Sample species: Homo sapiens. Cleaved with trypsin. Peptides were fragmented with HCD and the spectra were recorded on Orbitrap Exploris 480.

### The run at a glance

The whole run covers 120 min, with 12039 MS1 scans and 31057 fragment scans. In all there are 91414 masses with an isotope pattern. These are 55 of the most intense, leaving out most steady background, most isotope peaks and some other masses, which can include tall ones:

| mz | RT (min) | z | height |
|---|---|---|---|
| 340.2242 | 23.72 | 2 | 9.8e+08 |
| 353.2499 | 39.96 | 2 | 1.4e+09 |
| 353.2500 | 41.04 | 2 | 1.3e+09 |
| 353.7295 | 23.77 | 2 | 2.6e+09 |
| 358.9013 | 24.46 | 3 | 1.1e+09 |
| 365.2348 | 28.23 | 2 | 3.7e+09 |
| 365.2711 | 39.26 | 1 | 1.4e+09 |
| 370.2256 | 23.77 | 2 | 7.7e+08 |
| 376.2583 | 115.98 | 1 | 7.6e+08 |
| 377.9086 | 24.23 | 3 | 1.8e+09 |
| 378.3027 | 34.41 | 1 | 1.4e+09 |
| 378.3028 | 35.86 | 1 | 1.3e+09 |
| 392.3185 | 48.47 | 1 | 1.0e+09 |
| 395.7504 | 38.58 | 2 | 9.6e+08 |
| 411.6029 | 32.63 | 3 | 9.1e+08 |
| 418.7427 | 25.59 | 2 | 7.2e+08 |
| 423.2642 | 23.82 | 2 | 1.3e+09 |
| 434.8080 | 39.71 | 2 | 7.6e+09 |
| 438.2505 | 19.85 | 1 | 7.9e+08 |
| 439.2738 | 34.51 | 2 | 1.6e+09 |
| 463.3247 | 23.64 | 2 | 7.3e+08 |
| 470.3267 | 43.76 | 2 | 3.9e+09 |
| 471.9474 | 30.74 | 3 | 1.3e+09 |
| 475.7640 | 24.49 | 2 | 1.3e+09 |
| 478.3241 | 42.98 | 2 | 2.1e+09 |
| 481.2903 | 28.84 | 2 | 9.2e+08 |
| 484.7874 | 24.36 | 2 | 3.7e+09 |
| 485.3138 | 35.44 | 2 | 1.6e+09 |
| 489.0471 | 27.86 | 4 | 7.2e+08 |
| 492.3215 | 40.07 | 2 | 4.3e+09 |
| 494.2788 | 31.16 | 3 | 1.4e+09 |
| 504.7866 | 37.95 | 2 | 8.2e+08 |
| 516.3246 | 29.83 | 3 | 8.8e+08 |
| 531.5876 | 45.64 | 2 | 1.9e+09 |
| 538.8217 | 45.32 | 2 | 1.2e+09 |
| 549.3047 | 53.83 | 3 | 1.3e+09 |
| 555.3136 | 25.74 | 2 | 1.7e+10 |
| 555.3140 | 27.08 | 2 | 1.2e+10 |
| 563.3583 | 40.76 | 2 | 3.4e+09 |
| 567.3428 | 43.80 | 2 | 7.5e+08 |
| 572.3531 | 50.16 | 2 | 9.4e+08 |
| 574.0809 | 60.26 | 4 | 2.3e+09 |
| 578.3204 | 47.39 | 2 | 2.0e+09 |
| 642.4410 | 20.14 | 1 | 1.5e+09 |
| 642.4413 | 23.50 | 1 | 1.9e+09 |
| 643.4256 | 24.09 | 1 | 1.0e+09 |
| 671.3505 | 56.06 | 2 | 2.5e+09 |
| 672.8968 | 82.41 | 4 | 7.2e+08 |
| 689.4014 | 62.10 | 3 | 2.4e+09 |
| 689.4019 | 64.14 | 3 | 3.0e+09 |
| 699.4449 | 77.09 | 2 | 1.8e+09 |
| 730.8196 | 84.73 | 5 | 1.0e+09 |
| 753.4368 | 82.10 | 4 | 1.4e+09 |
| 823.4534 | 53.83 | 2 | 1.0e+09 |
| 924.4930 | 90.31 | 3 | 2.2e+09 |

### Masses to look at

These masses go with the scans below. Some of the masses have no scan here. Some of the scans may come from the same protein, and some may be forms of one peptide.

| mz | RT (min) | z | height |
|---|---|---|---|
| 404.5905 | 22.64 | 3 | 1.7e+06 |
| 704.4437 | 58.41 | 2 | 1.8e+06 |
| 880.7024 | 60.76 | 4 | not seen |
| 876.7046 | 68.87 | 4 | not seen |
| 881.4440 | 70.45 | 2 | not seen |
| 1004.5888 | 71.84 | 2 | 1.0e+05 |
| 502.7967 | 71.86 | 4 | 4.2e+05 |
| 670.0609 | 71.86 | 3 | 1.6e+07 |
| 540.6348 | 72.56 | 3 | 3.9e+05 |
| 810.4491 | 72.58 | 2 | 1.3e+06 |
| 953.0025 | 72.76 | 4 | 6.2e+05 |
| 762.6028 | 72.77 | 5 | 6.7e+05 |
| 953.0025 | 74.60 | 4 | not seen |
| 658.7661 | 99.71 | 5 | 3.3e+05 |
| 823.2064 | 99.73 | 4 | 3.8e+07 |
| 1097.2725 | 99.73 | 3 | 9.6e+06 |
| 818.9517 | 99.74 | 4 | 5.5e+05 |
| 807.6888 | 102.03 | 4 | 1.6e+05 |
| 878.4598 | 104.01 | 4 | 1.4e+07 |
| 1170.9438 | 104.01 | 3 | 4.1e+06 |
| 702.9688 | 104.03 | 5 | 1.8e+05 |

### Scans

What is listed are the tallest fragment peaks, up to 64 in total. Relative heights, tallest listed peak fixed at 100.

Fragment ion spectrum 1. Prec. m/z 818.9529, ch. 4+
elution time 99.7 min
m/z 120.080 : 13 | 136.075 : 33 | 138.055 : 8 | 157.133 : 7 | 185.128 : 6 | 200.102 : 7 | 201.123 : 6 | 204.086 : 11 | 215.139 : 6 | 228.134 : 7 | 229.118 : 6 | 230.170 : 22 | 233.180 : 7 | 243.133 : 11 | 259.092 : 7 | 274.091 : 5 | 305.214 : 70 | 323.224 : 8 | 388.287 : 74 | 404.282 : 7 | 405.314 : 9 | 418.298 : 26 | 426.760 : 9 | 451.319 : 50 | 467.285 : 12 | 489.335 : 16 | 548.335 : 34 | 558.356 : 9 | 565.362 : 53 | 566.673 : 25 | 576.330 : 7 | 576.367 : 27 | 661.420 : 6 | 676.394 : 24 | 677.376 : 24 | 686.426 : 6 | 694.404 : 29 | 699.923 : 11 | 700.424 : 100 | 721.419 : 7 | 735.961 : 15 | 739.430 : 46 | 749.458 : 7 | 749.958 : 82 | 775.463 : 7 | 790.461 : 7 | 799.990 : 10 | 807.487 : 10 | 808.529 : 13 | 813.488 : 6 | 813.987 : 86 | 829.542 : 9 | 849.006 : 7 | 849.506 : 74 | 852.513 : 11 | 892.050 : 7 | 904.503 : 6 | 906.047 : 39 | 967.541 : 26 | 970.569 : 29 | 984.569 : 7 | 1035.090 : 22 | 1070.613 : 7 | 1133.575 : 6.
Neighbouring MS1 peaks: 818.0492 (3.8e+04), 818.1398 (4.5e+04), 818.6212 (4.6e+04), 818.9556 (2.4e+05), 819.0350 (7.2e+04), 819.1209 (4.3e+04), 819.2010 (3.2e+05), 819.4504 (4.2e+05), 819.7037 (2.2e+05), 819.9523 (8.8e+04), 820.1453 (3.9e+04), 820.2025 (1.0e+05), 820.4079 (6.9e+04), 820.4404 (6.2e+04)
Matched peaks:
m/z 700.424: b7++
m/z 813.987: b9++
m/z 749.958: b8++
m/z 849.506: b10++
m/z 305.214: tag ion
m/z 565.362: y2+
m/z 451.319: y1+
m/z 739.430: b4+
m/z 906.047: b11++
m/z 548.335: y2-NH3+
m/z 136.075: imm(Y)
m/z 970.569: b12++
m/z 694.404: y3+
m/z 576.367: b3+
m/z 967.541: b6+
m/z 418.298: b1+
m/z 677.376: y3-NH3+
m/z 676.394: y3-H2O+
m/z 1035.090: b13++
m/z 489.335: b2+
m/z 243.133: internal LE
m/z 852.513: b5+
m/z 807.487: y4+
m/z 558.356: b3-H2O+
m/z 1070.613: b14++
m/z 790.461: y4-NH3+
m/z 775.463: internal DK[TMTpro]VQ
m/z 259.092: internal EE
m/z 228.134: internal VQ
m/z 721.419: b4-H2O+
m/z 157.133: internal AL-CO
m/z 200.102: internal QA
m/z 185.128: internal AL
m/z 661.420: internal LDK[TMTpro]
m/z 229.118: internal LD
m/z 215.139: internal LE-CO
m/z 904.503: y5-H2O+
m/z 1133.575: y7+
m/z 201.123: internal LD-CO
ID: [TMTpro]-LASYLDK[TMTpro]VQALEEANN[Ammonia-loss]DLENK[TMTpro] 0.35; or [TMTpro]-LASYLDK[TMTpro]VQALEEAN[Ammonia-loss]NDLENK[TMTpro] 0.35
Too few site-determining ions to place the modification firmly.

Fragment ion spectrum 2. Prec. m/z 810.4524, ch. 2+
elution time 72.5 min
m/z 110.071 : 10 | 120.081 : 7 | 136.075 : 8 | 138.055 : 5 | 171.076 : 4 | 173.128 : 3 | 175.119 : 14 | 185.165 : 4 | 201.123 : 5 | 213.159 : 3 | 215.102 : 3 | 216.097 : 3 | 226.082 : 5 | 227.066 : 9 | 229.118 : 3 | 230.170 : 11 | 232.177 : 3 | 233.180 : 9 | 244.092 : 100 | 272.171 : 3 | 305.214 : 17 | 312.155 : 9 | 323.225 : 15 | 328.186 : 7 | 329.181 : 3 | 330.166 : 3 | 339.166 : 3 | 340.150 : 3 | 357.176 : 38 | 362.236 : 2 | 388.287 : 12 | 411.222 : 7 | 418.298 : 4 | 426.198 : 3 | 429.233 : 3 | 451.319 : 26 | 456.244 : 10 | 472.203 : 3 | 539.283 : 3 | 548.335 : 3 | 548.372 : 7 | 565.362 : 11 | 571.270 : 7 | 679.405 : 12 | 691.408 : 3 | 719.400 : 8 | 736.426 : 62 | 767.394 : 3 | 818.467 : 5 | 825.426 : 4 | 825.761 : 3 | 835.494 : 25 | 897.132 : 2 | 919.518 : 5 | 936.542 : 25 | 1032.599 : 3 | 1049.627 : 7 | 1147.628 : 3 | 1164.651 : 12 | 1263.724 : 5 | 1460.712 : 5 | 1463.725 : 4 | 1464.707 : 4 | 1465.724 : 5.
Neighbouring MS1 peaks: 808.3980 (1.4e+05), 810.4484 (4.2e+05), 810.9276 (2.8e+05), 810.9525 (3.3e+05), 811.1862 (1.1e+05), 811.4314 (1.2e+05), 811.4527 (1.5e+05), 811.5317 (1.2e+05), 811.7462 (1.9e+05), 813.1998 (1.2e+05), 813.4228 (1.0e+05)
Matched peaks:
m/z 244.092: b2+
m/z 736.426: y4+
m/z 357.176: b3+
m/z 451.319: y1+
m/z 936.542: y6+
m/z 835.494: y5+
m/z 305.214: tag ion
m/z 1164.651: y8+
m/z 679.405: y3+
m/z 565.362: y2+
m/z 456.244: b4+
m/z 227.066: b2-NH3+
m/z 312.155: internal DLT-H2O
m/z 719.400: y4-NH3+
m/z 328.186: internal IVD
m/z 571.270: b5+
m/z 1049.627: y7+
m/z 919.518: y6-NH3+
m/z 818.467: y5-NH3+
m/z 226.082: b2-H2O+
m/z 201.123: internal TV
m/z 1263.724: y9+
m/z 185.165: internal IV-CO
m/z 213.159: internal IV
m/z 1147.628: y8-NH3+
m/z 329.181: a3+
m/z 216.097: a2+
m/z 339.166: b3-H2O+
m/z 767.394: b7-H2O+
m/z 173.128: internal TV-CO
m/z 548.335: y2-NH3+
m/z 340.150: b3-NH3+
m/z 1032.599: y7-NH3+
m/z 330.166: internal DLT
m/z 229.118: internal DL
m/z 429.233: internal VDLT
m/z 215.102: internal VD
ID: DQIVDLTVGNNK[TMTpro] 0.99

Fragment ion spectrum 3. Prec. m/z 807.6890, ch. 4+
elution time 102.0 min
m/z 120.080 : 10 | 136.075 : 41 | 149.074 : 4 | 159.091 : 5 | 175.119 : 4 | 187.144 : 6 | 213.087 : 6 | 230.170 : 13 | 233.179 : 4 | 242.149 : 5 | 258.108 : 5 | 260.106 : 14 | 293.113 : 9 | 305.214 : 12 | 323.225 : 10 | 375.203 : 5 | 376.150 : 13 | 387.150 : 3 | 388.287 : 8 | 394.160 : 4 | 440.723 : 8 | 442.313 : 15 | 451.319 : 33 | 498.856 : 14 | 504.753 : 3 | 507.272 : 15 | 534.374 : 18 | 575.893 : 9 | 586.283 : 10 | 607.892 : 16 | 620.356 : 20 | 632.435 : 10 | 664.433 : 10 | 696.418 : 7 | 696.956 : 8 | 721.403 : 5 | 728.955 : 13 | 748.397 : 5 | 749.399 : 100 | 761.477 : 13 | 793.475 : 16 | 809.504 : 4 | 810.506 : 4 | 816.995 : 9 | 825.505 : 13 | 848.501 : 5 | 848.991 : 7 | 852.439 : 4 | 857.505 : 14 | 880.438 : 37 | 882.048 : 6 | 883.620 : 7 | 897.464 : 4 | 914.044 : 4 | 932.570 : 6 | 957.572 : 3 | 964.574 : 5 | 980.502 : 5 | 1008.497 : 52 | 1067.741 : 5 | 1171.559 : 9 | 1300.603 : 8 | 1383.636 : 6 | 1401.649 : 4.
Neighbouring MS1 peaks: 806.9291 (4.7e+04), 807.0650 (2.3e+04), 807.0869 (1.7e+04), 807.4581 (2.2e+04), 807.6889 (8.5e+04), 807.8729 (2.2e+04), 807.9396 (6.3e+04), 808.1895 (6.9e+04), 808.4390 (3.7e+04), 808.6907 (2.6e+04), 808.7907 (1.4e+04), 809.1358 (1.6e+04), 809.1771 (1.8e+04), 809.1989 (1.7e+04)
Matched peaks:
m/z 749.399: b4+
m/z 1008.497: b6+
m/z 136.075: imm(Y)
m/z 880.438: b5+
m/z 451.319: y1+
m/z 620.356: b3+
m/z 534.374: y4++
m/z 793.475: y8++
m/z 607.892: y5++
m/z 442.313: y2++
m/z 507.272: b2+
m/z 857.505: y9++
m/z 260.106: internal MQ
m/z 498.856: y3++
m/z 376.150: internal YET-H2O
m/z 728.955: y7++
m/z 825.505: y9-CH4SO++
m/z 761.477: y8-CH4SO++
m/z 305.214: tag ion
m/z 664.433: y6++
m/z 632.435: y6-CH4SO++
m/z 293.113: internal YE
m/z 1171.559: b7+
m/z 575.893: y5-CH4SO++
m/z 696.956: y7-CH4SO++
m/z 1300.603: b8+
m/z 848.991: y9-NH3++
m/z 883.620: y2+
m/z 1383.636: b9-H2O+
m/z 882.048: y10-CH4SO++
m/z 932.570: y11-CH4SO++
m/z 848.501: y9-H2O++
m/z 242.149: internal LQ
m/z 721.403: a4+
m/z 258.108: internal QE
m/z 964.574: y11++
m/z 1067.741: y4+
m/z 980.502: a6+
m/z 1401.649: b9+
m/z 394.160: internal YET
m/z 914.044: y10++
m/z 852.439: a5+
m/z 387.150: internal QEE
ID: [TMTpro]-SDLEMQYETLQEELM[Oxidation]ALK[TMTpro]K[TMTpro] 0.99

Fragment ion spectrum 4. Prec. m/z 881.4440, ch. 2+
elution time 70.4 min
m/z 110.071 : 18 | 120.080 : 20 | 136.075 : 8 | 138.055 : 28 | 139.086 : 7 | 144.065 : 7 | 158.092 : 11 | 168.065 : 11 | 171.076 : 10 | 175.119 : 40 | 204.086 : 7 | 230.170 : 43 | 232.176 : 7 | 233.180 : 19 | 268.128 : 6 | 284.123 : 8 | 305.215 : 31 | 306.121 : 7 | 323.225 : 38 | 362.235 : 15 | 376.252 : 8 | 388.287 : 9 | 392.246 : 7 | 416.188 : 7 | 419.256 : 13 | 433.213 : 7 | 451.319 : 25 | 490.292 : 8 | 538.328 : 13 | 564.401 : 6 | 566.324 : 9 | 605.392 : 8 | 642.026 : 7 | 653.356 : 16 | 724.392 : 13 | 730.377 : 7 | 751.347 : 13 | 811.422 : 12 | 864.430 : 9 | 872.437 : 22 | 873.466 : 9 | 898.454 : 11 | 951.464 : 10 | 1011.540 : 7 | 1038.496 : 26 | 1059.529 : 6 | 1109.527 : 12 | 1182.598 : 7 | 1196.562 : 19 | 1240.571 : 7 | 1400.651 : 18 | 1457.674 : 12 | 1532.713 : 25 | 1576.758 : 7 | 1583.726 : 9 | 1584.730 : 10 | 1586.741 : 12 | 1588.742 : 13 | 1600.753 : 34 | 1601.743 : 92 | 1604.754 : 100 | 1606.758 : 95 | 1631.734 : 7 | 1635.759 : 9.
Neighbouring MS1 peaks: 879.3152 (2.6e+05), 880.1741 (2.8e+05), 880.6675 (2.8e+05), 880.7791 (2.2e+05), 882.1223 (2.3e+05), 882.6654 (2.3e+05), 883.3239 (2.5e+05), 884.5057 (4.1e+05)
Matched peaks:
m/z 175.119: y1+
m/z 305.215: tag ion
m/z 1038.496: y12+
m/z 872.437: precursor-H2O++
m/z 120.080: imm(F)
m/z 1196.562: y14+
m/z 1400.651: y16+
m/z 653.356: b4+
m/z 362.235: b1+
m/z 419.256: b2+
m/z 538.328: a3+
m/z 724.392: b5+
m/z 751.347: y9+
m/z 811.422: b6+
m/z 1109.527: y13+
m/z 898.454: b7+
m/z 158.092: y1-NH3+
m/z 951.464: y11+
m/z 566.324: b3+
m/z 864.430: y10+
m/z 1182.598: b11+
m/z 433.213: y5+
m/z 1011.540: b8+
m/z 416.188: y5-NH3+
ID: [TMTpro]-GGFSASSLGGGFGGGSR 0.99

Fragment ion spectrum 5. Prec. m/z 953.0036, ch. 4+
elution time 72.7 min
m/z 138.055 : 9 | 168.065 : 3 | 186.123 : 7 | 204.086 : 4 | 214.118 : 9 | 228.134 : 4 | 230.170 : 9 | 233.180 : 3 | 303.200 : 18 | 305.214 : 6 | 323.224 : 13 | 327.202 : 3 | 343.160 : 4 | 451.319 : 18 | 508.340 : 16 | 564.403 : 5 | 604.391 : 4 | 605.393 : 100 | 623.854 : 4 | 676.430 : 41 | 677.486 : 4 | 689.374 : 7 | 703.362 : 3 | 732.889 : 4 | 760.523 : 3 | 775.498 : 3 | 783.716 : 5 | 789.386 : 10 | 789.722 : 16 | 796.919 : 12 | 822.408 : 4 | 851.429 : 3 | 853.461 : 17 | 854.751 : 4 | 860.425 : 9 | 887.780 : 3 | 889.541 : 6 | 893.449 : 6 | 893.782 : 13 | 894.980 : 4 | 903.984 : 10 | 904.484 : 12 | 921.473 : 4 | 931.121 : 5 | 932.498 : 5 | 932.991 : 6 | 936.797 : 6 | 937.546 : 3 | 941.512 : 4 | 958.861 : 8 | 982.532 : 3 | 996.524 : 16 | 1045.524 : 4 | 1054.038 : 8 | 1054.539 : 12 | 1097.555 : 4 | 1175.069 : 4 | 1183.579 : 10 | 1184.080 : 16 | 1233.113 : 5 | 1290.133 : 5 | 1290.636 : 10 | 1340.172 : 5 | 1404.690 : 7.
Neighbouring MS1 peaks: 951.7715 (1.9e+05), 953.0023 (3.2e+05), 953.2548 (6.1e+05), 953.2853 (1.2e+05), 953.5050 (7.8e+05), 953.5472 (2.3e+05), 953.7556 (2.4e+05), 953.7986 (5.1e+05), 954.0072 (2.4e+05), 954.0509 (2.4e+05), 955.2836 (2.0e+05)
Matched peaks:
m/z 605.393: y3+
m/z 676.430: y4+
m/z 451.319: y1+
m/z 303.200: y3++
m/z 853.461: b9++
m/z 789.722: b16+++ 13C
m/z 508.340: y2+
m/z 1184.080: b16++ 13C
m/z 996.524: b12++
m/z 893.782: b19+++ 13C
m/z 1054.539: b13++ 13C
m/z 796.919: b8++
m/z 904.484: b10++ 13C
m/z 789.386: b16+++
m/z 1183.579: b16++
m/z 1290.636: b18++ 13C
m/z 903.984: b10++
m/z 214.118: internal VN
m/z 860.425: b18+++
m/z 1054.038: b13++
m/z 689.374: b6++
m/z 186.123: internal VN-CO
m/z 889.541: y6+
m/z 305.214: tag ion
m/z 893.449: b19+++
m/z 1233.113: b17++
m/z 932.498: b11++
m/z 1290.133: b18++
m/z 894.980: b10-H2O++
m/z 1175.069: b16-NH3++
m/z 228.134: internal IN
m/z 732.889: b7++
m/z 1097.555: b14++
m/z 822.408: b17+++
m/z 343.160: internal NVE
m/z 623.854: b5++
m/z 1045.524: b13-NH3++
m/z 775.498: y5+
m/z 327.202: internal INV
ID: [TMTpro]-NHK[TMTpro]EEMSQLTGQN[Deamidated]SGDVNVEINVAPGK[TMTpro] 0.95

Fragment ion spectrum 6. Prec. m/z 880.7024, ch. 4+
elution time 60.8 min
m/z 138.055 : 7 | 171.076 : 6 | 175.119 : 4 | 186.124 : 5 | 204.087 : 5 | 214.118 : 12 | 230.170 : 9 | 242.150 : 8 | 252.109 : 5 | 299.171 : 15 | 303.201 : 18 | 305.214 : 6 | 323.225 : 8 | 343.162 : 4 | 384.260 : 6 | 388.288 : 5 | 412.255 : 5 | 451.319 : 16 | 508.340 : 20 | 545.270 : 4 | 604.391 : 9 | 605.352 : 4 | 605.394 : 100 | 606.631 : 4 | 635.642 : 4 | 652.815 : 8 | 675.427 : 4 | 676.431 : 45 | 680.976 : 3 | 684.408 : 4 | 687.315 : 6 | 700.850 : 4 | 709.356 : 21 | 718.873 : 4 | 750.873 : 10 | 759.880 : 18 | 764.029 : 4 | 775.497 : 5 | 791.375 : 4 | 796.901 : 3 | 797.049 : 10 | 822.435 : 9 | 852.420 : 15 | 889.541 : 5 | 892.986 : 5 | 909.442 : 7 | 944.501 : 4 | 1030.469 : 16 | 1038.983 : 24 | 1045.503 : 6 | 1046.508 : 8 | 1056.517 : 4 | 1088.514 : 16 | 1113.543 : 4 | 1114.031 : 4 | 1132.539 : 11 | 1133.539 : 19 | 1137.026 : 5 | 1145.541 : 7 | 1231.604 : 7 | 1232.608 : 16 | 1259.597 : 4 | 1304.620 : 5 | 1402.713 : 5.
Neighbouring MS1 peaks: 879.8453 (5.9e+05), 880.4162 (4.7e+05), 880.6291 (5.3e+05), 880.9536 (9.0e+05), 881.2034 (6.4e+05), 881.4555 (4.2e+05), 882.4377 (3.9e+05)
Compared with scan 5, this peptide measures about 289.20 Da lighter. The peaks in common include scan 5's y1+, y2+, y3+, y3++, y4+, y5+ and y6+. Moved by the same mass, divided by the ion's charge: that scan's b13++ to 909.442, b16++ to 1038.983, b17++ to 1088.514, b18++ to 1145.541, b18+++ to 764.029.
Matched peaks:
m/z 605.394: y3+
m/z 676.431: y4+
m/z 1038.983: b16++
m/z 709.356: b9++
m/z 508.340: y2+
m/z 303.201: y3++
m/z 759.880: b10++
m/z 1088.514: b17++
m/z 451.319: y1+
m/z 1030.469: b16-NH3++
m/z 852.420: b12++
m/z 214.118: internal VN
m/z 750.873: b10-H2O++
m/z 797.049: b19+++
m/z 242.150: internal QL
m/z 652.815: b8++
m/z 1145.541: b18++
m/z 909.442: b13++
m/z 305.214: tag ion
m/z 889.541: y6+
m/z 186.124: internal VN-CO
m/z 252.109: b2+
m/z 775.497: y5+
m/z 1137.026: b18-NH3++
m/z 1304.620: b8+
m/z 764.029: b18+++
m/z 545.270: b6++
m/z 1259.597: b20++
m/z 606.631: b13+++
m/z 684.408: b3+
m/z 343.162: internal NVE
m/z 635.642: b14+++
ID: NHK[TMTpro]EEM[Oxidation]SQLTGQNSGDVNVEINVAPGK[TMTpro] 0.99

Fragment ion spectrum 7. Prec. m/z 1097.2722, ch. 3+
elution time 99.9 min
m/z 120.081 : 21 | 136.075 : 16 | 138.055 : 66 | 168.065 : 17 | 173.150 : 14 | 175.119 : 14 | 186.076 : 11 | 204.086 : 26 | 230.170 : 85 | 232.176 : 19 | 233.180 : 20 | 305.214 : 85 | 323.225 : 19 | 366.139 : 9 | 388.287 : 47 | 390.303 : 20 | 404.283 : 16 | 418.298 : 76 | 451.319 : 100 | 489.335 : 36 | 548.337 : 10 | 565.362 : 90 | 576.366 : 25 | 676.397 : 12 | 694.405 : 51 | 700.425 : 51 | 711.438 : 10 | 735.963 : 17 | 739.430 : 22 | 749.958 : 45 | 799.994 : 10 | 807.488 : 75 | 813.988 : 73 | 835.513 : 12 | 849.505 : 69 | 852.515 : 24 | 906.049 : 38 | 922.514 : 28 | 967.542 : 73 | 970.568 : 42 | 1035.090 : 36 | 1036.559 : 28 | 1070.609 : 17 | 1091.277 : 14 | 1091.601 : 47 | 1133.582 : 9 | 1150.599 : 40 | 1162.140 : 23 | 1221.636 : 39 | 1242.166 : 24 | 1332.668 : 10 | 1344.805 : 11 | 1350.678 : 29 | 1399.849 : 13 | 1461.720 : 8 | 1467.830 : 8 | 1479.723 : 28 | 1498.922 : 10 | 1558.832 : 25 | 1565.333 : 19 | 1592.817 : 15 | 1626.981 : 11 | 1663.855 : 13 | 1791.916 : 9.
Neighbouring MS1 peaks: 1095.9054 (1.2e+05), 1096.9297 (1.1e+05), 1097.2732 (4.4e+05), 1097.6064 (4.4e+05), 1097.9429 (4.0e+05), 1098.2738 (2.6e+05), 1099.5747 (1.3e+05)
Matched peaks:
m/z 451.319: y1+
m/z 565.362: y2+
m/z 305.214: tag ion
m/z 418.298: b1+
m/z 807.488: y4+
m/z 813.988: b9++
m/z 967.542: b6+
m/z 849.505: b10++
m/z 700.425: b7++
m/z 694.405: y3+
m/z 1091.601: precursor-NH3+++
m/z 749.958: b8++
m/z 970.568: b12++
m/z 1150.599: y7+
m/z 1221.636: y8+
m/z 906.049: b11++
m/z 489.335: b2+
m/z 1035.090: b13++
m/z 1350.678: y9+
m/z 1479.723: y10+
m/z 922.514: y5+
m/z 1036.559: y6+
m/z 576.366: b3+
m/z 852.515: b5+
m/z 1242.166: b17++
m/z 1162.140: y15++
m/z 739.430: b4+
m/z 390.303: a1+
m/z 1070.609: b14++
m/z 136.075: imm(Y)
m/z 1592.817: y11+
m/z 1091.277: precursor-H2O+++
m/z 1663.855: y12+
m/z 1399.849: b7+
m/z 676.397: y3-H2O+
m/z 1626.981: b9+
m/z 711.438: a4+
m/z 1498.922: b8+
m/z 1332.668: y9-H2O+
m/z 548.337: y2-NH3+
m/z 1133.582: y7-NH3+
m/z 1791.916: y13+
m/z 1461.720: y10-H2O+
ID: [TMTpro]-LASYLDK[TMTpro]VQALEEANNDLENK[TMTpro] 0.99

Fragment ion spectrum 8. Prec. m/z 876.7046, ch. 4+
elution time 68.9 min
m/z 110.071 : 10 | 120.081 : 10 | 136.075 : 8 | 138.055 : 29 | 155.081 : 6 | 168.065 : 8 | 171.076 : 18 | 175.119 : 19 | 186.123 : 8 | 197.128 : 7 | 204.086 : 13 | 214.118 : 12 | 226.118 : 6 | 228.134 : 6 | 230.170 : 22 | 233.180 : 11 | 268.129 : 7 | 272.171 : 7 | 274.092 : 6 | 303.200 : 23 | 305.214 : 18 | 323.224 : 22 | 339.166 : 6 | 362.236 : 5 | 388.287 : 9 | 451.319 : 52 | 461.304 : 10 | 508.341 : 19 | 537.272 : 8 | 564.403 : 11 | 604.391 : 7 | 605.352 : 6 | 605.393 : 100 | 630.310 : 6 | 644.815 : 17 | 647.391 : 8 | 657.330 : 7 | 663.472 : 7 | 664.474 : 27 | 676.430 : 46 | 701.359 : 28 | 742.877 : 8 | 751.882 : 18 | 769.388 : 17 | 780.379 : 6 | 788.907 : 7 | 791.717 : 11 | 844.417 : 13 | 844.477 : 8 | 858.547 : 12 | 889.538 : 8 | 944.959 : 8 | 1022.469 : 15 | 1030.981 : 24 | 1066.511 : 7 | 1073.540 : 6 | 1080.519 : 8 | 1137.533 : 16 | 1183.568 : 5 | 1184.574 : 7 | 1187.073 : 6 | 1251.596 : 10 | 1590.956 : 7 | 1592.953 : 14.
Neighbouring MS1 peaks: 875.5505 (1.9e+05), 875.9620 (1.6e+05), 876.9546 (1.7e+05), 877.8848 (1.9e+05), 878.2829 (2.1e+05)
Against scan 6, this peptide measures about 15.99 Da lighter. Shared peaks include that scan's y1+, y2+, y3+, y3++, y4+ and y6+. Shifted by that mass, divided by the ion's charge: that scan's b6++ to 537.272, b8++ to 644.815, b9++ to 701.359, b10++ to 751.882, b12++ to 844.417.
Matched peaks:
m/z 605.393: y3+
m/z 451.319: y1+
m/z 676.430: y4+
m/z 701.359: b9++
m/z 1030.981: b16++
m/z 303.200: y3++
m/z 508.341: y2+
m/z 305.214: tag ion
m/z 751.882: b10++
m/z 644.815: b8++
m/z 1137.533: b18++
m/z 1022.469: b16-NH3++
m/z 844.417: b12++
m/z 214.118: internal VN
m/z 791.717: b19+++
m/z 110.071: imm(H)
m/z 1251.596: b20++
m/z 1080.519: b17++
m/z 537.272: b6++
m/z 742.877: b10-H2O++
m/z 944.959: b14++
m/z 889.538: y6+
m/z 186.123: internal VN-CO
m/z 228.134: internal IN
m/z 1187.073: b19++
m/z 630.310: b14+++
m/z 155.081: internal PG
m/z 1073.540: b6+
m/z 226.118: internal APG
ID: NHK[TMTpro]EEMSQLTGQNSGDVNVEINVAPGK[TMTpro] 0.99

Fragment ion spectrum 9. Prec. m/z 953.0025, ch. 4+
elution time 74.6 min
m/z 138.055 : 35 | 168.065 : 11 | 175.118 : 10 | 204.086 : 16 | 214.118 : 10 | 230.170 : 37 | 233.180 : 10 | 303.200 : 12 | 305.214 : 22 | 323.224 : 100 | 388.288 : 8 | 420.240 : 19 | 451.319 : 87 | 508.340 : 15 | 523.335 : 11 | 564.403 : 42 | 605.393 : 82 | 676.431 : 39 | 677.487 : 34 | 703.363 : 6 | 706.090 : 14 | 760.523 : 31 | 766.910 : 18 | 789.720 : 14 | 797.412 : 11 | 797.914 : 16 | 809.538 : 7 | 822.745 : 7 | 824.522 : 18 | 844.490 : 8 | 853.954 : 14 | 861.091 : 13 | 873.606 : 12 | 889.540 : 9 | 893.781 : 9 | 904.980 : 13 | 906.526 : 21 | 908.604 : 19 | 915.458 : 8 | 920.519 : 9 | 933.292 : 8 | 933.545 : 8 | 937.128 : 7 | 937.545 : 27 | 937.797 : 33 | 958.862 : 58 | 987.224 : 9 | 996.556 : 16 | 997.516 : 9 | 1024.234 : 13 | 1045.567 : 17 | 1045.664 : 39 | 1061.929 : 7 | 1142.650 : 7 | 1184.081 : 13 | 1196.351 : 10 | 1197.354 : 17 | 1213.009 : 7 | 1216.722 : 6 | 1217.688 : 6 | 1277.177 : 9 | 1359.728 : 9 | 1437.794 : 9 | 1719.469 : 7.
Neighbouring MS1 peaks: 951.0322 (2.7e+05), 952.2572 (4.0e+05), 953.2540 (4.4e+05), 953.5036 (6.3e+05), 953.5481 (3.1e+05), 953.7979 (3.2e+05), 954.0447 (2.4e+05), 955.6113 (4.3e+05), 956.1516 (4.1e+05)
Same precursor as scan 5, but 2 min later. A modification may sit on another residue here, which would move the fragments between the two sites. Shared peaks include scan 5's y1+, y2+, y3+, y3++, y4+ and y6+.
Matched peaks:
m/z 451.319: y1+
m/z 605.393: y3+
m/z 676.431: y4+
m/z 305.214: tag ion
m/z 420.240: b1+
m/z 797.914: b8++ 13C
m/z 508.340: y2+
m/z 853.954: b9++
m/z 303.200: y3++
m/z 797.412: b8++
m/z 889.540: y6+
ID: [TMTpro]-N[Deamidated]HK[TMTpro]EEMSQLTGQNSGDVNVEINVAPGK[TMTpro] 0.90

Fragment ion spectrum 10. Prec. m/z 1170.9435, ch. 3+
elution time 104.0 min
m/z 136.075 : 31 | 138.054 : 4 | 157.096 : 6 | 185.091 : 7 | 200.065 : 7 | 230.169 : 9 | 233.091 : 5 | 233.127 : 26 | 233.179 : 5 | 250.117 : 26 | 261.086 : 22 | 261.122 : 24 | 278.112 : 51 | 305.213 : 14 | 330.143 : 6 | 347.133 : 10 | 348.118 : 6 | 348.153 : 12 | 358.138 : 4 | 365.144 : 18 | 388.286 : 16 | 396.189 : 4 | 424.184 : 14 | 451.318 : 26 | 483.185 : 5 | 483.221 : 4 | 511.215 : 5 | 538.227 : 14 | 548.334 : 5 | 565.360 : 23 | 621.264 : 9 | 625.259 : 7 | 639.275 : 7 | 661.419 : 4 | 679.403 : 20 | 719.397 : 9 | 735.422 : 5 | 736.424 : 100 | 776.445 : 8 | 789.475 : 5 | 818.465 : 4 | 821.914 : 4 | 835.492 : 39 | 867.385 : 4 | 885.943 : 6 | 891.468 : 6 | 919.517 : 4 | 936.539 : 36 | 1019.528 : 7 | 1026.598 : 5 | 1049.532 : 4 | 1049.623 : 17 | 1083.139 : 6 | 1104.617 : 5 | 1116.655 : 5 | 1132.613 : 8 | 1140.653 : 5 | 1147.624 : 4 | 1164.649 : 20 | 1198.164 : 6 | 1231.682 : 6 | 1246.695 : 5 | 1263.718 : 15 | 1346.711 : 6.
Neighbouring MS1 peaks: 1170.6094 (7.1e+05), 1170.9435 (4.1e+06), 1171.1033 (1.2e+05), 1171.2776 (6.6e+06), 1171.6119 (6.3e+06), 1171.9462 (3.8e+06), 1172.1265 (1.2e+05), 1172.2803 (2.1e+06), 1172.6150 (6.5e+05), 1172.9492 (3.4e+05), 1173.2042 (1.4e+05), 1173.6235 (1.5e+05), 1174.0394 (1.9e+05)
Against scan 2, the neutral mass is about 1890.92 Da heavier. The peaks in common include scan 2's y2+, y3+, y4+, y5+, y6+, y7+, y8+ and y9+.
Matched peaks:
m/z 736.424: y4+
m/z 278.112: b2+
m/z 835.492: y5+
m/z 936.539: y6+
m/z 136.075: imm(Y)
m/z 250.117: a2+
m/z 233.127: internal PY-CO
m/z 451.318: y1+
m/z 261.122: internal PY
m/z 565.360: y2+
m/z 261.086: b2-NH3+
m/z 679.403: y3+
m/z 1164.649: y8+
m/z 365.144: b3+
m/z 1049.623: y7+
m/z 1263.718: y9+
m/z 424.184: internal PYY
m/z 538.227: internal PYYN
m/z 305.213: tag ion
m/z 348.153: internal YSP
m/z 347.133: b3-H2O+
m/z 719.397: y4-NH3+
m/z 776.445: internal DDLK[TMTpro]
m/z 625.259: b5+
m/z 185.091: internal SP
m/z 639.275: internal PYYNT
m/z 330.143: internal YSP-H2O
m/z 1198.164: y16++
m/z 157.096: internal VG
m/z 348.118: b3-NH3+
m/z 1083.139: y14++
m/z 548.334: y2-NH3+
m/z 789.475: internal LK[TMTpro]DQ
m/z 1026.598: y13++
m/z 1140.653: y15++
m/z 1246.695: y9-NH3+
m/z 511.215: internal YSPY
m/z 818.465: y5-NH3+
m/z 1147.624: y8-NH3+
m/z 919.517: y6-NH3+
m/z 661.419: internal DLK[TMTpro]
ID: NYSPYYNTIDDLK[TMTpro]DQIVDLTVGNNK[TMTpro] 0.99

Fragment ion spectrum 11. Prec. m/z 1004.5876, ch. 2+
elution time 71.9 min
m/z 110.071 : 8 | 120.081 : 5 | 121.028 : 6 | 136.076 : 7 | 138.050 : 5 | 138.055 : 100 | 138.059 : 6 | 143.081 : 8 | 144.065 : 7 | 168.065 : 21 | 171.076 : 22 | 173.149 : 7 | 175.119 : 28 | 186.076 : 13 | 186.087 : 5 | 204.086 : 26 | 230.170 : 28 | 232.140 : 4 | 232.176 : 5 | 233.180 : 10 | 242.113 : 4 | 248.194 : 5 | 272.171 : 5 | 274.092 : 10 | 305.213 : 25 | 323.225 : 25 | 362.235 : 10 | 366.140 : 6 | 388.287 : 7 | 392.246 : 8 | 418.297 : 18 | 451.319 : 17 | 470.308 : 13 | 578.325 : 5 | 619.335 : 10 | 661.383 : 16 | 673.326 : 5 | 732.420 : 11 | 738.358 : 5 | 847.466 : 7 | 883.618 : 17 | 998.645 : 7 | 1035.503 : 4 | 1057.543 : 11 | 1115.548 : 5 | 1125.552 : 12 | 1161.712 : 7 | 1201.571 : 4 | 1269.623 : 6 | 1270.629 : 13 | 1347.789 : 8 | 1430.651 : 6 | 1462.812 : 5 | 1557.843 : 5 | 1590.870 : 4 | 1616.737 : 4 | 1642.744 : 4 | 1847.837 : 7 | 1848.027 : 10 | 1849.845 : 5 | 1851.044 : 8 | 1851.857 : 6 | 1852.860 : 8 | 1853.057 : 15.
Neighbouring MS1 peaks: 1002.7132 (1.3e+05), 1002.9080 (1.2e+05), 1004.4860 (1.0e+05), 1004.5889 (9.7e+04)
Matched peaks:
m/z 305.213: tag ion
m/z 418.297: b1+
m/z 451.319: y1+
m/z 883.618: y2+
m/z 661.383: b3+
m/z 1125.552: b6+
m/z 1347.789: y5+
m/z 1161.712: y4+
m/z 847.466: b4+
m/z 136.076: imm(Y)
m/z 998.645: y3+
m/z 1462.812: y6+
m/z 1557.843: b7+
m/z 1590.870: y7+
ID: [TMTpro]-IQDWYDK[TMTpro]K[TMTpro] 0.99

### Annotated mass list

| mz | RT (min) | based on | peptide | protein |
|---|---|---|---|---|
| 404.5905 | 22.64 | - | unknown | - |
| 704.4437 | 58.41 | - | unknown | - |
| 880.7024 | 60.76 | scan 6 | NHK[TMTpro]EEM[Oxidation]SQLTGQNSGDVNVEINVAPGK[TMTpro] | KRT9 (or a close relative), a contaminant |
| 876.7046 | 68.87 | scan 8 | NHK[TMTpro]EEMSQLTGQNSGDVNVEINVAPGK[TMTpro] | KRT9 (or a close relative), a contaminant |
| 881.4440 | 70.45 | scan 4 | [TMTpro]-GGFSASSLGGGFGGGSR | KRT9 (or a close relative), a contaminant |
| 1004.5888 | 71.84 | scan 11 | [TMTpro]-IQDWYDK[TMTpro]K[TMTpro] | KRT9 (or a close relative), a contaminant |
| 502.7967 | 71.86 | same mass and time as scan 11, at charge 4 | [TMTpro]-IQDWYDK[TMTpro]K[TMTpro] | KRT9 (or a close relative), a contaminant |
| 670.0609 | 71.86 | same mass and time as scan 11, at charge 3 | [TMTpro]-IQDWYDK[TMTpro]K[TMTpro] | KRT9 (or a close relative), a contaminant |
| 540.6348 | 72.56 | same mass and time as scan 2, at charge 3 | DQIVDLTVGNNK[TMTpro] | KRT9 (or a close relative), a contaminant |
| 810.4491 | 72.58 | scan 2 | DQIVDLTVGNNK[TMTpro] | KRT9 (or a close relative), a contaminant |
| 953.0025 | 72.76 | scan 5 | [TMTpro]-NHK[TMTpro]EEMSQLTGQN[Deamidated]SGDVNVEINVAPGK[TMTpro] | KRT9 (or a close relative), a contaminant |
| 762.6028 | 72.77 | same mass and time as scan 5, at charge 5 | [TMTpro]-NHK[TMTpro]EEMSQLTGQN[Deamidated]SGDVNVEINVAPGK[TMTpro] | KRT9 (or a close relative), a contaminant |
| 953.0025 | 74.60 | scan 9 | [TMTpro]-N[Deamidated]HK[TMTpro]EEMSQLTGQNSGDVNVEINVAPGK[TMTpro] | KRT9 (or a close relative), a contaminant |
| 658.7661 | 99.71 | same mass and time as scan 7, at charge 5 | [TMTpro]-LASYLDK[TMTpro]VQALEEANNDLENK[TMTpro] | KRT9 (or a close relative), a contaminant |
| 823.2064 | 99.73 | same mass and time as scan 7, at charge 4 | [TMTpro]-LASYLDK[TMTpro]VQALEEANNDLENK[TMTpro] | KRT9 (or a close relative), a contaminant |
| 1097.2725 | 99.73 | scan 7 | [TMTpro]-LASYLDK[TMTpro]VQALEEANNDLENK[TMTpro] | KRT9 (or a close relative), a contaminant |
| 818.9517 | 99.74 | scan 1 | [TMTpro]-LASYLDK[TMTpro]VQALEEANN[Ammonia-loss]DLENK[TMTpro] (only a guess) | KRT9 (or a close relative), a contaminant, if the peptide is right |
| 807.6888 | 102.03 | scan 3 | [TMTpro]-SDLEMQYETLQEELM[Oxidation]ALK[TMTpro]K[TMTpro] | KRT9 (or a close relative), a contaminant |
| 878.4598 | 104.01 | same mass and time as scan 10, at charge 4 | NYSPYYNTIDDLK[TMTpro]DQIVDLTVGNNK[TMTpro] | KRT9 (or a close relative), a contaminant |
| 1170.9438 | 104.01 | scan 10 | NYSPYYNTIDDLK[TMTpro]DQIVDLTVGNNK[TMTpro] | KRT9 (or a close relative), a contaminant |
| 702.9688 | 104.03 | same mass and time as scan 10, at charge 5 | NYSPYYNTIDDLK[TMTpro]DQIVDLTVGNNK[TMTpro] | KRT9 (or a close relative), a contaminant |

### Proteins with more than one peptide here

- Scans 2, 3, 4, 5, 6, 7, 8, 9, 10 and 11: 7 peptides of Keratin, type I cytoskeletal 9 (KRT9, P35527), a common contaminant. These scans cover residues 79-95, 164-192, 200-224 and 272-317 of its 623 residues. Scan 1 may belong here too.